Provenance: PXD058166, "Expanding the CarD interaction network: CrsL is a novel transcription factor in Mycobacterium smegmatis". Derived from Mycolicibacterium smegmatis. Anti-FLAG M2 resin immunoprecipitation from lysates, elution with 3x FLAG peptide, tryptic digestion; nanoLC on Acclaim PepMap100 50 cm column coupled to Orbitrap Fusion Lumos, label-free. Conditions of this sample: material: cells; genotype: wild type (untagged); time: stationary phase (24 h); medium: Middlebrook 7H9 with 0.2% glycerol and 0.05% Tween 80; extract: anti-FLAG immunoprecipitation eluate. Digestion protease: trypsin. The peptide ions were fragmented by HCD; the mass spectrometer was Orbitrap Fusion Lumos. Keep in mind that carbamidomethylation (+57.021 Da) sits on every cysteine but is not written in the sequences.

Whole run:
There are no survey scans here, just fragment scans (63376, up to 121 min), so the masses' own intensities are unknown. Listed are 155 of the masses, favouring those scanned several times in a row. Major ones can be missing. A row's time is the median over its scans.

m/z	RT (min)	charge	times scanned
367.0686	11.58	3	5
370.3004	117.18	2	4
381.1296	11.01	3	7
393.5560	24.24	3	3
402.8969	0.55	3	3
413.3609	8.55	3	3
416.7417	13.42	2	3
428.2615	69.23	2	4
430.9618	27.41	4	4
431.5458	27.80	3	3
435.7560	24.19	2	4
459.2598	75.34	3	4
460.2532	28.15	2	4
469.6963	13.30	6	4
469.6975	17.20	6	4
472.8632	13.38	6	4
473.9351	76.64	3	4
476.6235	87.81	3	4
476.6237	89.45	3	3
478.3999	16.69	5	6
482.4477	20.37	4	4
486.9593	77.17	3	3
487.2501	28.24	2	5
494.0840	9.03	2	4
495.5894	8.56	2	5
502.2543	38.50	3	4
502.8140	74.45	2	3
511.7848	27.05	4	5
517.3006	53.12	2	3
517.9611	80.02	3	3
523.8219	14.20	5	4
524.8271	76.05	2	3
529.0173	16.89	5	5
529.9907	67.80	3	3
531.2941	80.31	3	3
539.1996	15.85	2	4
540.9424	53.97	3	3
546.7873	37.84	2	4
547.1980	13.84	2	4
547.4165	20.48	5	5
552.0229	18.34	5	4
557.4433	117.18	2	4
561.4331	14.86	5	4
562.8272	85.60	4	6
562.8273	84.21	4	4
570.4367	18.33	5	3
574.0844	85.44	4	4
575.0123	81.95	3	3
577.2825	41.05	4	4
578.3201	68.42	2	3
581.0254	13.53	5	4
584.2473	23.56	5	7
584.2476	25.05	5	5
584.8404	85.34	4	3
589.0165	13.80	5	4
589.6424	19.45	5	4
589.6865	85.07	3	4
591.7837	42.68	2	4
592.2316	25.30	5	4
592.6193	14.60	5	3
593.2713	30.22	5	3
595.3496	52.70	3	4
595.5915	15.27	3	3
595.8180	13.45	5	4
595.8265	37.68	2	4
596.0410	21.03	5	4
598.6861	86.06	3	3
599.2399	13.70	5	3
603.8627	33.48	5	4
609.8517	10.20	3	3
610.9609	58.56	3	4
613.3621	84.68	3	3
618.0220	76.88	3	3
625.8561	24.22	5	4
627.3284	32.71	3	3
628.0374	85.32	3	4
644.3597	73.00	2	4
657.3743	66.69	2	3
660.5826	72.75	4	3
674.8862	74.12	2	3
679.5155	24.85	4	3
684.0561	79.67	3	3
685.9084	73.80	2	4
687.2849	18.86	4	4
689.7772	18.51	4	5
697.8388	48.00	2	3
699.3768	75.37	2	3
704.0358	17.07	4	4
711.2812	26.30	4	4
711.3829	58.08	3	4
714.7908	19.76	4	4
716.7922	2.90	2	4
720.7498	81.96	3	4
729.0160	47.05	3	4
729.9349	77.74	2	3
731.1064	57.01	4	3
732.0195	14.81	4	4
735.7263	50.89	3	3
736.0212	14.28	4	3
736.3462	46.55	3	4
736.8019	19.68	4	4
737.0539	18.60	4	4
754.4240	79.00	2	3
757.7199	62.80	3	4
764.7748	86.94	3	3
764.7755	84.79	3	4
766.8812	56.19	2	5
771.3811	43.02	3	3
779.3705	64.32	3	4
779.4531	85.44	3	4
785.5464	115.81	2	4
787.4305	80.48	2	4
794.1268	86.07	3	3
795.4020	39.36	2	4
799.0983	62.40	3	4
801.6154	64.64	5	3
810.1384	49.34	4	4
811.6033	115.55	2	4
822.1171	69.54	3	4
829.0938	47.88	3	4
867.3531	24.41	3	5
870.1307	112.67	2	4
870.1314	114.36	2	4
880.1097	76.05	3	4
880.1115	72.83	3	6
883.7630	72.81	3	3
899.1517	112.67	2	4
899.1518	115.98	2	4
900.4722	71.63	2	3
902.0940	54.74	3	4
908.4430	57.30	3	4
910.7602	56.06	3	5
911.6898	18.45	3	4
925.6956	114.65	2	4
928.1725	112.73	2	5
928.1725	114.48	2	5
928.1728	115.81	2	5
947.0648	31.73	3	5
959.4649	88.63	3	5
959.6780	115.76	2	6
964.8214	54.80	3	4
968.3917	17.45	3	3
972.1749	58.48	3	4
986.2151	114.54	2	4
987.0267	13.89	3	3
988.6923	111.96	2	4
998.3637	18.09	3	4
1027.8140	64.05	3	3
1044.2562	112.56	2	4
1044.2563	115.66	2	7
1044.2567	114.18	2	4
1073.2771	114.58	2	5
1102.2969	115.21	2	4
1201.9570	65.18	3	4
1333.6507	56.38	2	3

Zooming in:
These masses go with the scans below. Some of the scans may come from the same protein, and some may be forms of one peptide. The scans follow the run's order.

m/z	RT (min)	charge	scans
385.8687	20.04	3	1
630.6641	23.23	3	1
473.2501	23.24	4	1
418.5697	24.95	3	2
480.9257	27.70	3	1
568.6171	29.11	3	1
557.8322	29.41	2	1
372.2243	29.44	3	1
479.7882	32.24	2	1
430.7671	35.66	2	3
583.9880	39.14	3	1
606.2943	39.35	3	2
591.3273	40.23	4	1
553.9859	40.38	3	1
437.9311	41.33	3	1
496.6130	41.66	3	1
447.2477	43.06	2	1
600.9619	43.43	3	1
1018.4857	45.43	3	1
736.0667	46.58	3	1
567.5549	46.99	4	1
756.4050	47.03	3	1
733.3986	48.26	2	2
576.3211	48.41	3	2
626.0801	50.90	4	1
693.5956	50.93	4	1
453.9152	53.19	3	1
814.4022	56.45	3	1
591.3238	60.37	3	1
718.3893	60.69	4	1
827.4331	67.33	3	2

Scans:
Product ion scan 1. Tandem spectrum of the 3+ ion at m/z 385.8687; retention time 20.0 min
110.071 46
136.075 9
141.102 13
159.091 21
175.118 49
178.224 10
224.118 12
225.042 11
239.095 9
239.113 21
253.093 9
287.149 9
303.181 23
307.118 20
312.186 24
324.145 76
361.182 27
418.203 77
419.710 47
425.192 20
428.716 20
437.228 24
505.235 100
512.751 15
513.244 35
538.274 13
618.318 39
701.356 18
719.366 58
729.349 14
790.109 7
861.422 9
Candidate: LWHTLSGGER
Match confidence: 0.99
Marked peaks: 110.071 is imm(H) | 159.091 is imm(W) | 175.118 is y1 | 239.113 is int. HT | 324.145 is int. WH | 361.182 is y3 | 418.203 is y4 | 419.710 is y8-H2O++ | 425.192 is int. WHT | 428.716 is y8++ | 437.228 is b3 | 505.235 is y5 | 512.751 is y9-H2O++ | 513.244 is y9-NH3++ | 538.274 is b4 | 618.318 is y6 | 701.356 is y7-H2O | 719.366 is y7

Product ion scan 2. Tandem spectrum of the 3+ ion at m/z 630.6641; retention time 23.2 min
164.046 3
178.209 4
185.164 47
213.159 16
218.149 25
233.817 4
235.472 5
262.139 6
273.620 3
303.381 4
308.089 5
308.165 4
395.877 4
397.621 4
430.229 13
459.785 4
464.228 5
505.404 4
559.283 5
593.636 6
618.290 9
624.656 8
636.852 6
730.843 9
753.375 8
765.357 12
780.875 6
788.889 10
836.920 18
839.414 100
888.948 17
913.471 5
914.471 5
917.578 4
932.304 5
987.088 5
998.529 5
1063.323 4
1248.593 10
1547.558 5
Candidate: IVTATREPEKFGMPDAK
Match confidence: 0.99
Marked peaks: 185.164 is a2 | 213.159 is b2 | 218.149 is y2 | 430.229 is y4 | 464.228 is int. KFGM | 559.283 is int. PEKFG | 618.290 is y6 | 624.656 is prec-H2O+++ | 636.852 is b11++ | 753.375 is y13++ | 765.357 is y7 | 788.889 is y14++ | 836.920 is b15++ | 839.414 is y15++ | 888.948 is y16++ | 1248.593 is y11

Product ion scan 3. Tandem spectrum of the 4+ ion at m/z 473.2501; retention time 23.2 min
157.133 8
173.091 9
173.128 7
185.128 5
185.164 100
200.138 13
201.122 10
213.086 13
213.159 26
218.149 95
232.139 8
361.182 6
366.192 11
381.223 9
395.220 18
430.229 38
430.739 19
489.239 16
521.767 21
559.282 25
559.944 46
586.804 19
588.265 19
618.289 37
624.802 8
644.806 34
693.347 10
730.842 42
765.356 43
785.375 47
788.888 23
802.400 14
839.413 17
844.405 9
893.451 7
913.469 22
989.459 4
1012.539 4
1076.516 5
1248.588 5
Same neutral mass as scan 2, at another charge and at about the same time. The peaks in common include that scan's b2, y2, y4, y6, y7, y11, y14++ and y15++.
Candidate: IVTATREPEKFGMPDAK
Match confidence: 0.99
Marked peaks: 173.091 is int. TA | 185.164 is a2 | 200.138 is y2-H2O | 201.122 is y2-NH3 | 213.086 is int. PD | 213.159 is b2 | 218.149 is y2 | 430.229 is y4 | 559.282 is int. PEKFG | 559.944 is y15+++ | 618.289 is y6 | 624.802 is y11++ | 765.356 is y7 | 788.888 is y14++ | 839.413 is y15++ | 893.451 is y8 | 1248.588 is y11

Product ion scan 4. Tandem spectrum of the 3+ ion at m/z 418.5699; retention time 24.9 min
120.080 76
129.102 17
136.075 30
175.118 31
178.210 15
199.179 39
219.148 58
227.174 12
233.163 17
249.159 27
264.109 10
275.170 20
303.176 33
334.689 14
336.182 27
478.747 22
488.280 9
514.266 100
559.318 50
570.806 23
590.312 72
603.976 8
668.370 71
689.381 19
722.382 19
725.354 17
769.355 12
Candidate: LLAGLDRPDAGR
Match confidence: 0.98
Marked peaks: 175.118 is y1 | 199.179 is a2 | 227.174 is b2 | 303.176 is y3 | 336.182 is y6++ | 478.747 is y9++ | 514.266 is y10++ | 570.806 is y11++ | 769.355 is y7-NH3

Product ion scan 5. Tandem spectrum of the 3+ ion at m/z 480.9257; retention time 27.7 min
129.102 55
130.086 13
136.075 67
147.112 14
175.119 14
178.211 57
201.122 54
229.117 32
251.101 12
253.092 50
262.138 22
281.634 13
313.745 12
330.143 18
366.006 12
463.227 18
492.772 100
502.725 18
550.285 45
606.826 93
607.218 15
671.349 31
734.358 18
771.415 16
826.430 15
Candidate: VELDGRPVTAMPR
Match confidence: 0.99
Marked peaks: 175.119 is y1 | 201.122 is a2 | 229.117 is b2 | 492.772 is y9++ | 550.285 is y10++ | 606.826 is y11++ | 671.349 is y12++ | 771.415 is y7

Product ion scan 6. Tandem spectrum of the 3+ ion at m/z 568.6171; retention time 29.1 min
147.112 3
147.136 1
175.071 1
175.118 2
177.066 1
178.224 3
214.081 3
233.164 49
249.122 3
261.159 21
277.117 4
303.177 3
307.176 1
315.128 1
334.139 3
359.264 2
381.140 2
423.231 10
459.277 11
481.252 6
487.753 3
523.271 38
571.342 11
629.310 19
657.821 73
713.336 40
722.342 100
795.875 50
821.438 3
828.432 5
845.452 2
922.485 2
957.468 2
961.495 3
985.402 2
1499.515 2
Candidate: IFEGPDAEGLTDRQR
Match confidence: 0.99
Marked peaks: 175.118 is y1 | 233.164 is a2 | 249.122 is int. FE-CO | 261.159 is b2 | 277.117 is int. FE | 303.177 is y2 | 334.139 is int. FEG | 423.231 is y7++ | 459.277 is y3 | 487.753 is y8++ | 523.271 is y9++ | 629.310 is y11++ | 657.821 is y12++ | 713.336 is y13-H2O++ | 722.342 is y13++ | 795.875 is y14++ | 828.432 is y7-NH3 | 845.452 is y7 | 957.468 is y8-NH3

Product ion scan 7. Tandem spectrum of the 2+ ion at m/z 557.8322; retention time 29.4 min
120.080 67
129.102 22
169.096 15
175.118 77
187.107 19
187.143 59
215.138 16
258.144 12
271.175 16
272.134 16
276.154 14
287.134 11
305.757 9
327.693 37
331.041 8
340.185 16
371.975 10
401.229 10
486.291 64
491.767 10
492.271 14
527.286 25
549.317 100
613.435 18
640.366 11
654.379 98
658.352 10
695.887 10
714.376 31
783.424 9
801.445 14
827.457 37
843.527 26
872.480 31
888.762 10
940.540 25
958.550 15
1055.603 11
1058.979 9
Candidate: RDTELVILR
Match confidence: 0.99
Marked peaks: 175.118 is y1 | 271.175 is y2-NH3 | 272.134 is b2 | 549.317 is prec-NH3++ | 613.435 is y5 | 714.376 is b6 | 827.457 is b7 | 843.527 is y7 | 940.540 is b8 | 958.550 is y8

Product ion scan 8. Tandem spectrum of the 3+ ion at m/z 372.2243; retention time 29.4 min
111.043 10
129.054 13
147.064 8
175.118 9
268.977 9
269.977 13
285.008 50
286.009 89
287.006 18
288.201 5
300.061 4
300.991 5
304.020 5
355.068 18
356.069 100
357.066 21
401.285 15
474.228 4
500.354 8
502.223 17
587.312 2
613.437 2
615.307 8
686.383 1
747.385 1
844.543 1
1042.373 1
Candidate: RDTELVILR
Match confidence: 0.90
Marked peaks: 175.118 is y1 | 288.201 is y2 | 401.285 is y3 | 474.228 is a4 | 500.354 is y4 | 502.223 is b4 | 587.312 is a5 | 613.437 is y5 | 615.307 is b5

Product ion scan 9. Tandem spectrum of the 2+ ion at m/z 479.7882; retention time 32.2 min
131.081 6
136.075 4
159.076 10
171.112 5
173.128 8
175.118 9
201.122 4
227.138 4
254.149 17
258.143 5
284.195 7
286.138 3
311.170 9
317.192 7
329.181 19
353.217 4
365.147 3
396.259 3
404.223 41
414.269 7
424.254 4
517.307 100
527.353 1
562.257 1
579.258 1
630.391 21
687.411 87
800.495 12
Candidate: ASLGIISAAR
Match confidence: 0.99
Marked peaks: 131.081 is a2 | 159.076 is b2 | 171.112 is int. LG | 173.128 is int. SL-CO | 175.118 is y1 | 201.122 is int. SL | 254.149 is b3-H2O | 258.143 is int. SLG | 284.195 is int. LGI | 311.170 is b4-H2O | 317.192 is y3 | 329.181 is b4 | 404.223 is y4 | 424.254 is b5-H2O | 517.307 is y5 | 630.391 is y6 | 687.411 is y7 | 800.495 is y8

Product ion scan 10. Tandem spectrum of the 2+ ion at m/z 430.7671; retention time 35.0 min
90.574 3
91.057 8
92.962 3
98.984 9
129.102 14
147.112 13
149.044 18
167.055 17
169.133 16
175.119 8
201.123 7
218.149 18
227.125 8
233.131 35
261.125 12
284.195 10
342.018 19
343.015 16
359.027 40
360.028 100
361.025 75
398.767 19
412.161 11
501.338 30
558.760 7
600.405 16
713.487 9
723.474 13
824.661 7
Candidate: M[+15.9949]LVGLLAK
Match confidence: 0.99
Marked peaks: 129.102 is y1-H2O | 147.112 is y1 | 201.123 is y2-NH3 | 218.149 is y2 | 233.131 is a2 | 261.125 is b2 | 284.195 is int. GLL | 398.767 is prec-CH4SO++ | 501.338 is y5 | 600.405 is y6 | 713.487 is y7

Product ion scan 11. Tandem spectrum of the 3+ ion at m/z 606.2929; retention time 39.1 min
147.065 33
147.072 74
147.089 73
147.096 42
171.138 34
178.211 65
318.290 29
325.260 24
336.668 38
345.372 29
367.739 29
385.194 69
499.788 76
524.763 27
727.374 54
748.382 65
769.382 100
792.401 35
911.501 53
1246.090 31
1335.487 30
Candidate: SM[+15.9949]SPETWAALSTHLNR
Match confidence: 0.60
Marked peaks: 727.374 is y6 | 748.382 is y13++ | 911.501 is y8

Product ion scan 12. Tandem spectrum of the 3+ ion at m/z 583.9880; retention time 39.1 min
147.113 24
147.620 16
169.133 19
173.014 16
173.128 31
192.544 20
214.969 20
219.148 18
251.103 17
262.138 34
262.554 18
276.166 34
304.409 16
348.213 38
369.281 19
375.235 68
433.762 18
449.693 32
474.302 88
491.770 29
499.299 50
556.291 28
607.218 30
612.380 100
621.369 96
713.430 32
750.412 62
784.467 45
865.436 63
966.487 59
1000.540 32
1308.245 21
Candidate: QRTLITATDEFVVTR
Match confidence: 0.99
Marked peaks: 276.166 is y2 | 348.213 is b6-H2O++ | 375.235 is y3 | 474.302 is y4 | 491.770 is b9-H2O++ | 499.299 is b4 | 556.291 is b10-H2O++ | 612.380 is b5 | 621.369 is y5 | 713.430 is b6 | 750.412 is y6 | 784.467 is b7 | 865.436 is y7 | 966.487 is y8 | 1000.540 is b9

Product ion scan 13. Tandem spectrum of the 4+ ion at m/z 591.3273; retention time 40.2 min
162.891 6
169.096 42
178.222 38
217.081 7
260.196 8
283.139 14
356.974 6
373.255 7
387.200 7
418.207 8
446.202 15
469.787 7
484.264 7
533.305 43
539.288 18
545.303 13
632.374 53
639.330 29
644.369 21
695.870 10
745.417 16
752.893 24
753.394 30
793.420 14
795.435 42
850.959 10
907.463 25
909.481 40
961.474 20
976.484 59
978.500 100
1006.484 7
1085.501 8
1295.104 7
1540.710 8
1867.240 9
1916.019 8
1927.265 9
Candidate: RVALVGQHAETDLNITVGDVVR
Match confidence: 0.90
Marked peaks: 373.255 is y3 | 545.303 is y5 | 639.330 is b12++ | 644.369 is y6 | 695.870 is b13++ | 745.417 is y7 | 752.893 is b14++ | 753.394 is b14++ iso1 | 850.959 is b16-H2O++ | 909.481 is b17++

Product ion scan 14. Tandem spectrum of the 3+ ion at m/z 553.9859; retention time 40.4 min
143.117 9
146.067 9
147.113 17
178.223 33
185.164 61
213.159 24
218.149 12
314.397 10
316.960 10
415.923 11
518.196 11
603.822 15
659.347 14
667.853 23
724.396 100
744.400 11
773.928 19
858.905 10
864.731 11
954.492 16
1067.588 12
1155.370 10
Candidate: LVLQDDRNLVLYAK
Match confidence: 0.99
Marked peaks: 147.113 is y1 | 185.164 is a2 | 213.159 is b2 | 218.149 is y2 | 603.822 is y10++ | 659.347 is y11-NH3++ | 667.853 is y11++ | 724.396 is y12++ | 773.928 is y13++ | 954.492 is b8 | 1067.588 is b9

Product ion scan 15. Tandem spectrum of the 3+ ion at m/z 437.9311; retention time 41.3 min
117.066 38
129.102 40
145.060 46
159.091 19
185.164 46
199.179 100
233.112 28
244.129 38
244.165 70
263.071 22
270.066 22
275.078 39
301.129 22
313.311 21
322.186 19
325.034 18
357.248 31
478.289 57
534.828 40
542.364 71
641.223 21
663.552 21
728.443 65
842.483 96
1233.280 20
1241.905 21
Candidate: SGVLLNWGKLPK
Match confidence: 0.99
Marked peaks: 117.066 is a2 | 129.102 is y1-H2O | 145.060 is b2 | 159.091 is imm(W) | 244.129 is b3 | 244.165 is y2 | 301.129 is int. NW | 357.248 is y3 | 478.289 is y8++ | 534.828 is y9++ | 542.364 is y5 | 728.443 is y6 | 842.483 is y7

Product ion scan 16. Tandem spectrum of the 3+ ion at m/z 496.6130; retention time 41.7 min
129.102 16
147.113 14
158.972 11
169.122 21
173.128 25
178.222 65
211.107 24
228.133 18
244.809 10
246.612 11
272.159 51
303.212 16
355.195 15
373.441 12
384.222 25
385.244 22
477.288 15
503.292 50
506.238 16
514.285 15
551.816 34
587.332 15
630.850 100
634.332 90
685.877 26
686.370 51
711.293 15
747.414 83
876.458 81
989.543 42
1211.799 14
Candidate: VQSALLEIMAERK
Match confidence: 0.99
Marked peaks: 129.102 is y1-H2O | 147.113 is y1 | 211.107 is b2-NH3 | 228.133 is b2 | 272.159 is int. SAL | 303.212 is y2 | 385.244 is int. SALL | 503.292 is y4 | 551.816 is y9++ | 587.332 is y10++ | 630.850 is y11++ | 634.332 is y5 | 685.877 is y12-H2O++ | 686.370 is y12-NH3++ | 747.414 is y6 | 876.458 is y7 | 989.543 is y8

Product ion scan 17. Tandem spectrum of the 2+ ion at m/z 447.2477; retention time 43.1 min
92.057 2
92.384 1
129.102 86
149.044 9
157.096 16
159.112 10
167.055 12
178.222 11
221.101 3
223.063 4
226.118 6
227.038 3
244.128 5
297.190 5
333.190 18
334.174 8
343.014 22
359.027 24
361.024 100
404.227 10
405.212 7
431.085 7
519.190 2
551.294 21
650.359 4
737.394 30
Candidate: GVSVFAWK
Match confidence: 0.99
Marked peaks: 129.102 is a2 | 157.096 is b2 | 226.118 is b3-H2O | 244.128 is b3 | 333.190 is y2 | 334.174 is int. SVF | 404.227 is y3 | 405.212 is int. SVFA | 551.294 is y4 | 650.359 is y5 | 737.394 is y6

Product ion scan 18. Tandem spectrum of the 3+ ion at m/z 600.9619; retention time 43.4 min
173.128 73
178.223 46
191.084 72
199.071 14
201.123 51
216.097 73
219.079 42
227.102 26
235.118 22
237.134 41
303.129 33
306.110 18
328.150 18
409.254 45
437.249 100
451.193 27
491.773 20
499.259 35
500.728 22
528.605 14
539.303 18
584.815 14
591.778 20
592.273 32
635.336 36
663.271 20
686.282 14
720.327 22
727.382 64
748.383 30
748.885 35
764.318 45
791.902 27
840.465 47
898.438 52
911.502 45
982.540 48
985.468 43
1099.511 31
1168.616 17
Candidate: SMSPETWAALSTHLNR
Match confidence: 0.99
Marked peaks: 191.084 is a2 | 219.079 is b2 | 306.110 is b3 | 328.150 is int. PET | 491.773 is y9++ | 499.259 is y13+++ | 539.303 is y4 | 584.815 is y10++ | 635.336 is y11++ | 727.382 is y6 | 748.383 is y13++ | 748.885 is y13++ iso1 | 791.902 is y14++ | 840.465 is y7 | 911.502 is y8 | 982.540 is y9 | 1168.616 is y10

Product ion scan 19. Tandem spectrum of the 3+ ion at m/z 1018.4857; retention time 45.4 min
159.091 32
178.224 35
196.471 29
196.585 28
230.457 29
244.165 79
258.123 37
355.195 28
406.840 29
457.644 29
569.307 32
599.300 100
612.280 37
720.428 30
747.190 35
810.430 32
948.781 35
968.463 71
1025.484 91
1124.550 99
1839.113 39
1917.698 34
Candidate: WASCNIFSTQDHAAAAVVVGPNGTPEEPK
Match confidence: 0.60
Marked peaks: 159.091 is imm(W) | 244.165 is y2 | 258.123 is b2 | 355.195 is y3-H2O | 599.300 is y5 | 968.463 is y9 | 1025.484 is y10 | 1124.550 is y11

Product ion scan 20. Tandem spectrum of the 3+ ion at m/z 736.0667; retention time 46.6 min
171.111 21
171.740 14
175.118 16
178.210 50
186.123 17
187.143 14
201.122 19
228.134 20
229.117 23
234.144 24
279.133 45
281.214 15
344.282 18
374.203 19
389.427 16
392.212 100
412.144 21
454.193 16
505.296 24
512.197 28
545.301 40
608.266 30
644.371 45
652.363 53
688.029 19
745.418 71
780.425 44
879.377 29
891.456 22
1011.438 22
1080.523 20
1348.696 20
Against scan 13, the neutral mass is about 156.10 Da lighter. Recurring here: that scan's y5, y6 and y7.
Candidate: VALVGQHAETDLNITVGDVVR
Match confidence: 0.90
Marked peaks: 171.111 is b2 | 175.118 is y1 | 545.301 is y5 | 644.371 is y6 | 745.418 is y7

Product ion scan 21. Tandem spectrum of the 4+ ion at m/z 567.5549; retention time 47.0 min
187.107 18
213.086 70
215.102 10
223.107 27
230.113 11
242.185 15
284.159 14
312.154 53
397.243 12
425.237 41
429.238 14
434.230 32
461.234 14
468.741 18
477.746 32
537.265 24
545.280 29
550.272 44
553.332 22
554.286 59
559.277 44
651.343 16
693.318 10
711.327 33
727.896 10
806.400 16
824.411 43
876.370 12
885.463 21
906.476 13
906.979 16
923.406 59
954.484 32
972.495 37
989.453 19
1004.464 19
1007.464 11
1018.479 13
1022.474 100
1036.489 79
Candidate: LQDVAANTFVHHALVDYVVR
Match confidence: 0.60
Marked peaks: 651.343 is y5 | 727.896 is y12++ | 906.476 is y16++ | 906.979 is y16++ iso1

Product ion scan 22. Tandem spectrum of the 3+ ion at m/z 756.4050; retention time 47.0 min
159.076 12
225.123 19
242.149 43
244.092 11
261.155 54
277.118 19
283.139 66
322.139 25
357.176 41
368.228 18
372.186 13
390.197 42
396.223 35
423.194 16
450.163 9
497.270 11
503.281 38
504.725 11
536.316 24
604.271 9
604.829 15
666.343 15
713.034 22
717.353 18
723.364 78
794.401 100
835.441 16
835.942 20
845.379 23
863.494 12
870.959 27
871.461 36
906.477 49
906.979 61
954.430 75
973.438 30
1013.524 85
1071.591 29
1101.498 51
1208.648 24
Candidate: LQDVAANTFVHHALVDYVVR
Match confidence: 0.90
Marked peaks: 225.123 is b2-NH3 | 242.149 is b2 | 357.176 is b3 | 536.316 is y4 | 604.829 is y10++ | 835.441 is y14++ | 835.942 is y14++ iso1 | 863.494 is y7 | 870.959 is y15++ | 871.461 is y15++ iso1 | 906.477 is y16++ | 906.979 is y16++ iso1 | 1013.524 is y18++ | 1071.591 is y9 | 1208.648 is y10
Probably mixed in: SAYPGQITSNM[+15.9949]FCAGYLEGGK, charge 3, m/z 756.34; its peaks: 159.076 is b2 | 261.155 is y3 | 322.139 is b3 | 390.197 is y4 | 503.281 is y5 | 604.271 is b6 | 666.343 is y6 | 717.353 is b7 | 723.364 is y7 | 794.401 is y8 | 954.430 is y9 | 1101.498 is y10

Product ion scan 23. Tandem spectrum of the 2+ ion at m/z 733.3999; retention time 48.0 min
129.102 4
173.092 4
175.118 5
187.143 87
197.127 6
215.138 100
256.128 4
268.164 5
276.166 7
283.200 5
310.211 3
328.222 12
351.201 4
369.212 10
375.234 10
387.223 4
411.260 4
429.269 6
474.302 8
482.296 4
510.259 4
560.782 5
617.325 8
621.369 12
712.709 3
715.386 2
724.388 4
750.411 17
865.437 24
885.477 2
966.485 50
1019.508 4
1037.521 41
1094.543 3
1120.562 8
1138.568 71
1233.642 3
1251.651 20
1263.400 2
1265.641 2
Relative to scan 12, the neutral mass is about 284.16 Da lighter. Recurring here: scan 12's y2, y3, y4, y5, y6, y7 and y8. Moved by the same mass: that scan's b4 to 215.138 (b2 here), b5 to 328.222 (b3 here), b6 to 429.269 (b4 here).
Candidate: TLITATDEFVVTR
Match confidence: 0.99
Marked peaks: 173.092 is int. TA | 175.118 is y1 | 187.143 is a2 | 197.127 is b2-H2O | 215.138 is b2 | 276.166 is y2 | 310.211 is b3-H2O | 328.222 is b3 | 375.234 is y3 | 387.223 is int. ITAT | 411.260 is b4-H2O | 429.269 is b4 | 474.302 is y4 | 482.296 is b5-H2O | 510.259 is y9-H2O++ | 560.782 is y10-H2O++ | 617.325 is y11-H2O++ | 621.369 is y5 | 724.388 is prec-H2O++ | 750.411 is y6 | 865.437 is y7 | 966.485 is y8 | 1019.508 is y9-H2O | 1037.521 is y9 | 1120.562 is y10-H2O | 1138.568 is y10 | 1233.642 is y11-H2O | 1251.651 is y11

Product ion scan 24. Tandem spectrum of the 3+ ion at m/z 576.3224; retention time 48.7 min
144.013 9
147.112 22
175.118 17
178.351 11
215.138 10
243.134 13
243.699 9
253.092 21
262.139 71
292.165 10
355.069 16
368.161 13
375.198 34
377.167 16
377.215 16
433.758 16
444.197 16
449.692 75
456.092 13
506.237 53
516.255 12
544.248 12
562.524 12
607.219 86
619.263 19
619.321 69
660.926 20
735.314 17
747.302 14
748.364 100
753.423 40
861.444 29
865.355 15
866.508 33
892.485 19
Candidate: APAKVQSALLEIMAER
Match confidence: 0.90
Marked peaks: 175.118 is y1 | 215.138 is int. LE-CO | 243.134 is int. LE | 375.198 is y3 | 377.215 is b8++ | 433.758 is b9++ | 506.237 is y4 | 619.321 is y5 | 748.364 is y6 | 753.423 is b8 | 861.444 is y7 | 866.508 is b9

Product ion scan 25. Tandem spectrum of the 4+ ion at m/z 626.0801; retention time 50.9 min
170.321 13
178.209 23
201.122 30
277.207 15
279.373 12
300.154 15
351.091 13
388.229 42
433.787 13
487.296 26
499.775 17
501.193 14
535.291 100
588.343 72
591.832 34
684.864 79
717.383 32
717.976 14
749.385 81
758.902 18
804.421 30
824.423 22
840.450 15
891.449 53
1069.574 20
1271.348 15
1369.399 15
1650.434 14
Candidate: HRLVLTYDALADEISSETVVNR
Match confidence: 0.99
Marked peaks: 201.122 is int. IS | 300.154 is int. DAL | 388.229 is y3 | 487.296 is y4 | 499.775 is b8++ | 535.291 is b9++ | 588.343 is y5 | 591.832 is b10++ | 684.864 is b12++ | 717.383 is y6 | 749.385 is b13++ | 804.421 is y7 | 891.449 is y8 | 1069.574 is b9

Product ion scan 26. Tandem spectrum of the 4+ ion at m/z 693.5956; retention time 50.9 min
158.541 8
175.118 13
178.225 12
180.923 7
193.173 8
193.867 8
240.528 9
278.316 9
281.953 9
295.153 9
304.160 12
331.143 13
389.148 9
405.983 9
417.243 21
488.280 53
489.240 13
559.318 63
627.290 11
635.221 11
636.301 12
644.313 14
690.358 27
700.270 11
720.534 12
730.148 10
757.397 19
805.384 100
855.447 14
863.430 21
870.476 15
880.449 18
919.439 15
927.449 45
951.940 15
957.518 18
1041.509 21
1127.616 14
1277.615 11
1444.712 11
Candidate: AMKNQAILGNIGHFDNEIDMAALER
Match confidence: 0.90
Marked peaks: 175.118 is y1 | 304.160 is y2 | 389.148 is int. DMAA | 417.243 is y3 | 488.280 is y4 | 559.318 is y5 | 627.290 is b6-NH3 | 644.313 is b6 | 690.358 is y6 | 757.397 is b7 | 805.384 is y7 | 870.476 is b8 | 927.449 is b17++ | 1041.509 is b19++

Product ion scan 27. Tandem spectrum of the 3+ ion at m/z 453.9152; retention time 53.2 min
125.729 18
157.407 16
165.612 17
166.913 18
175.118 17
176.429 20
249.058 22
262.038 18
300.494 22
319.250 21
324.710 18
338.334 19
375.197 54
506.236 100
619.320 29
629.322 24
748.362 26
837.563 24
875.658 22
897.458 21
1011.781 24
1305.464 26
Compared with scan 16, the neutral mass is about 128.09 Da lighter. Moved by the same mass: that scan's y2 to 175.118 (y1 here), y4 to 375.197 (y3 here), y5 to 506.236 (y4 here), y6 to 619.320 (y5 here), y7 to 748.362 (y6 here).
Candidate: VQSALLEIMAER
Match confidence: 0.90
Marked peaks: 175.118 is y1 | 375.197 is y3 | 506.236 is y4 | 619.320 is y5 | 748.362 is y6

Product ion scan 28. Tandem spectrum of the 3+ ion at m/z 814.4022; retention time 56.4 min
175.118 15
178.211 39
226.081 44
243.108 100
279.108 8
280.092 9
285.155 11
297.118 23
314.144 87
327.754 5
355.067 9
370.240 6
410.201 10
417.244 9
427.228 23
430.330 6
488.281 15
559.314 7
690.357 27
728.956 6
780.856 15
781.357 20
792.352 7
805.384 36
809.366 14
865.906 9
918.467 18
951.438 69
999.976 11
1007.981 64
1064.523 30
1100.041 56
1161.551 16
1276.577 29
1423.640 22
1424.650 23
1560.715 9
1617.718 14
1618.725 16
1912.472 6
Relative to scan 26, this peptide measures about 330.17 Da lighter. Shared peaks include that scan's y1, y3, y4, y5, y6 and y7. Shifted by that mass: scan 26's b6 to 314.144 (b3 here), b7 to 427.228 (b4 here).
Candidate: NQAILGNIGHFDNEIDMAALER
Match confidence: 0.99
Marked peaks: 175.118 is y1 | 226.081 is b2-NH3 | 243.108 is b2 | 285.155 is int. LGN | 297.118 is b3-NH3 | 314.144 is b3 | 410.201 is b4-NH3 | 417.244 is y3 | 427.228 is b4 | 488.281 is y4 | 559.314 is y5 | 690.357 is y6 | 780.856 is y13++ | 781.357 is y13++ iso1 | 805.384 is y7 | 809.366 is y14++ | 865.906 is y15++ | 918.467 is y8 | 951.438 is y17++ | 1007.981 is y18++ | 1064.523 is y19++ | 1100.041 is y20++ | 1161.551 is y10 | 1276.577 is y11 | 1423.640 is y12 | 1424.650 is y12 iso1 | 1560.715 is y13 | 1617.718 is y14 | 1618.725 is y14 iso1

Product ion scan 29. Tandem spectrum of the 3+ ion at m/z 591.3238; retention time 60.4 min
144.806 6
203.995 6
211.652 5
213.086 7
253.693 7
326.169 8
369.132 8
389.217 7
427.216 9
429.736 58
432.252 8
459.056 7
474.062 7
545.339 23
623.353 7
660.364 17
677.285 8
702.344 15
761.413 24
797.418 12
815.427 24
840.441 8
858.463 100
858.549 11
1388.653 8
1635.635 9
Candidate: IQFTPDLVPTDIVGTR
Match confidence: 0.99
Marked peaks: 213.086 is int. PD | 326.169 is int. PDL | 389.217 is b3 | 427.216 is int. TPDL | 429.736 is y8++ | 432.252 is y4 | 545.339 is y5 | 660.364 is y6 | 702.344 is b6 | 761.413 is y7 | 797.418 is b7-H2O | 815.427 is b7 | 858.463 is y8

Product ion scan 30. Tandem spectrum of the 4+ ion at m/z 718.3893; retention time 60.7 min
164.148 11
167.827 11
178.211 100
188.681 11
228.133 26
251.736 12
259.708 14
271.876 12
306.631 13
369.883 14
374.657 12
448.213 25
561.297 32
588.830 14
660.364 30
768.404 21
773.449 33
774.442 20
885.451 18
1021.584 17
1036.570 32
Candidate: INIKPQVDQWIFDDGKSIIVLSEGR
Match confidence: 0.90
Marked peaks: 228.133 is b2 | 448.213 is y4 | 561.297 is y5 | 660.364 is y6 | 768.404 is y14++ | 773.449 is y7 | 885.451 is b15++ | 1036.570 is b9

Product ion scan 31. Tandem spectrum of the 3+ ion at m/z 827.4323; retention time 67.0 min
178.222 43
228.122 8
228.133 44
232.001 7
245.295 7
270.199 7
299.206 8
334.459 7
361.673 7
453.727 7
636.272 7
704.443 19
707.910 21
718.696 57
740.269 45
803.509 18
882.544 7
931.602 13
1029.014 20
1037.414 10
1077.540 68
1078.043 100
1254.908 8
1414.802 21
Candidate: AGVVPPAEDDDPAEWKVFLGVLR
Match confidence: 0.90
Marked peaks: 228.133 is b3 | 704.443 is y6 | 707.910 is y12++ | 803.509 is y7 | 931.602 is y8 | 1029.014 is y18++ | 1077.540 is y19++ | 1078.043 is y19++ iso1 | 1414.802 is y12

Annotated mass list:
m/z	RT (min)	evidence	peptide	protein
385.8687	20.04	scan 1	LWHTLSGGER	ABC transporter, ATP-binding protein (A0R0Z1)
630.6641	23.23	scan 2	IVTATREPEKFGMPDAK	AAA_3 ATPase associated with various cellular activities (I7FDE1)
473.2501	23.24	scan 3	IVTATREPEKFGMPDAK	AAA_3 ATPase associated with various cellular activities (I7FDE1)
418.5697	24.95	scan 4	LLAGLDRPDAGR	ABC transporter, ATP-binding protein (A0R0Z1)
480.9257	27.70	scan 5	VELDGRPVTAMPR	ABC transporter, ATP-binding protein (A0R0Z1)
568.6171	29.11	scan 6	IFEGPDAEGLTDRQR	Carboxymuconolactone decarboxylase (I7G4D8)
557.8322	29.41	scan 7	RDTELVILR	Carboxymuconolactone decarboxylase (I7G4D8)
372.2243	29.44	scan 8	RDTELVILR	Carboxymuconolactone decarboxylase (I7G4D8)
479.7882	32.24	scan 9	ASLGIISAAR	AAA_3 ATPase associated with various cellular activities (I7FDE1)
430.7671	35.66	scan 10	M[+15.9949]LVGLLAK	AAA_3 ATPase associated with various cellular activities (I7FDE1)
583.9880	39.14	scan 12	QRTLITATDEFVVTR	Carboxymuconolactone decarboxylase (I7G4D8)
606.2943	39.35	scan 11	SM[+15.9949]SPETWAALSTHLNR (uncertain)	Carboxymuconolactone decarboxylase (I7G4D8), if the peptide is right
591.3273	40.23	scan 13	RVALVGQHAETDLNITVGDVVR	ABC transporter, ATP-binding protein (A0R0Z1)
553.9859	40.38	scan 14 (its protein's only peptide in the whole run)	LVLQDDRNLVLYAK	LysM domain protein (I7FMU4) (rests on one peptide)
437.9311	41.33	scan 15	SGVLLNWGKLPK	Carboxymuconolactone decarboxylase (I7G4D8)
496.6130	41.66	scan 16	VQSALLEIMAERK	AAA_3 ATPase associated with various cellular activities (I7FDE1)
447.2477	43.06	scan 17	GVSVFAWK	ahcY
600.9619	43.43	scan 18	SMSPETWAALSTHLNR	Carboxymuconolactone decarboxylase (I7G4D8)
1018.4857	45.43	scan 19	WASCNIFSTQDHAAAAVVVGPNGTPEEPK (uncertain)	ahcY, if the peptide is right
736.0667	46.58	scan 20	VALVGQHAETDLNITVGDVVR	ABC transporter, ATP-binding protein (A0R0Z1)
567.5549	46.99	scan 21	LQDVAANTFVHHALVDYVVR (uncertain)	AAA_3 ATPase associated with various cellular activities (I7FDE1), if the peptide is right
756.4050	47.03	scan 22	LQDVAANTFVHHALVDYVVR	AAA_3 ATPase associated with various cellular activities (I7FDE1)
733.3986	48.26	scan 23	TLITATDEFVVTR	Carboxymuconolactone decarboxylase (I7G4D8)
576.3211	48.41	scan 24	APAKVQSALLEIMAER	AAA_3 ATPase associated with various cellular activities (I7FDE1)
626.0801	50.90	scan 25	HRLVLTYDALADEISSETVVNR	AAA_3 ATPase associated with various cellular activities (I7FDE1)
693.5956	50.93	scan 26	AMKNQAILGNIGHFDNEIDMAALER	ahcY
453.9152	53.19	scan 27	VQSALLEIMAER	AAA_3 ATPase associated with various cellular activities (I7FDE1)
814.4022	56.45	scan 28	NQAILGNIGHFDNEIDMAALER	ahcY
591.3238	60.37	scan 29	IQFTPDLVPTDIVGTR	AAA_3 ATPase associated with various cellular activities (I7FDE1)
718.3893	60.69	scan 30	INIKPQVDQWIFDDGKSIIVLSEGR	ahcY
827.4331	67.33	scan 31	AGVVPPAEDDDPAEWKVFLGVLR	ahcY

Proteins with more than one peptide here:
- Scans 1, 4, 5, 13 and 20: 5 peptides of ABC transporter, ATP-binding protein (MSMEG_4557, A0R0Z1). These scans cover residues 47-71, 77-98 and 134-143 of its 257 residues.
- Scans 2, 3, 9, 10, 16, 22, 24, 25, 27 and 29: 9 peptides of AAA_3 ATPase associated with various cellular activities (MSMEI_3066, I7FDE1). These scans cover residues 73-80, 111-126, 155-171, 250-286, 297-306 and 332-353 of its 387 residues. Scan 21 may belong here too.
- Scans 6, 7, 8, 12, 15, 18 and 23: 6 peptides of Carboxymuconolactone decarboxylase (MSMEI_0884, I7G4D8). These scans cover residues 61-81 and 112-155 of its 186 residues. Scan 11 may belong here too.
- Scans 17, 26, 28, 30 and 31: 5 peptides of Adenosylhomocysteinase (ahcY, A4ZHR8). These scans cover residues 112-119, 164-186, 342-366 and 372-396 of its 485 residues. Scan 19 may belong here too.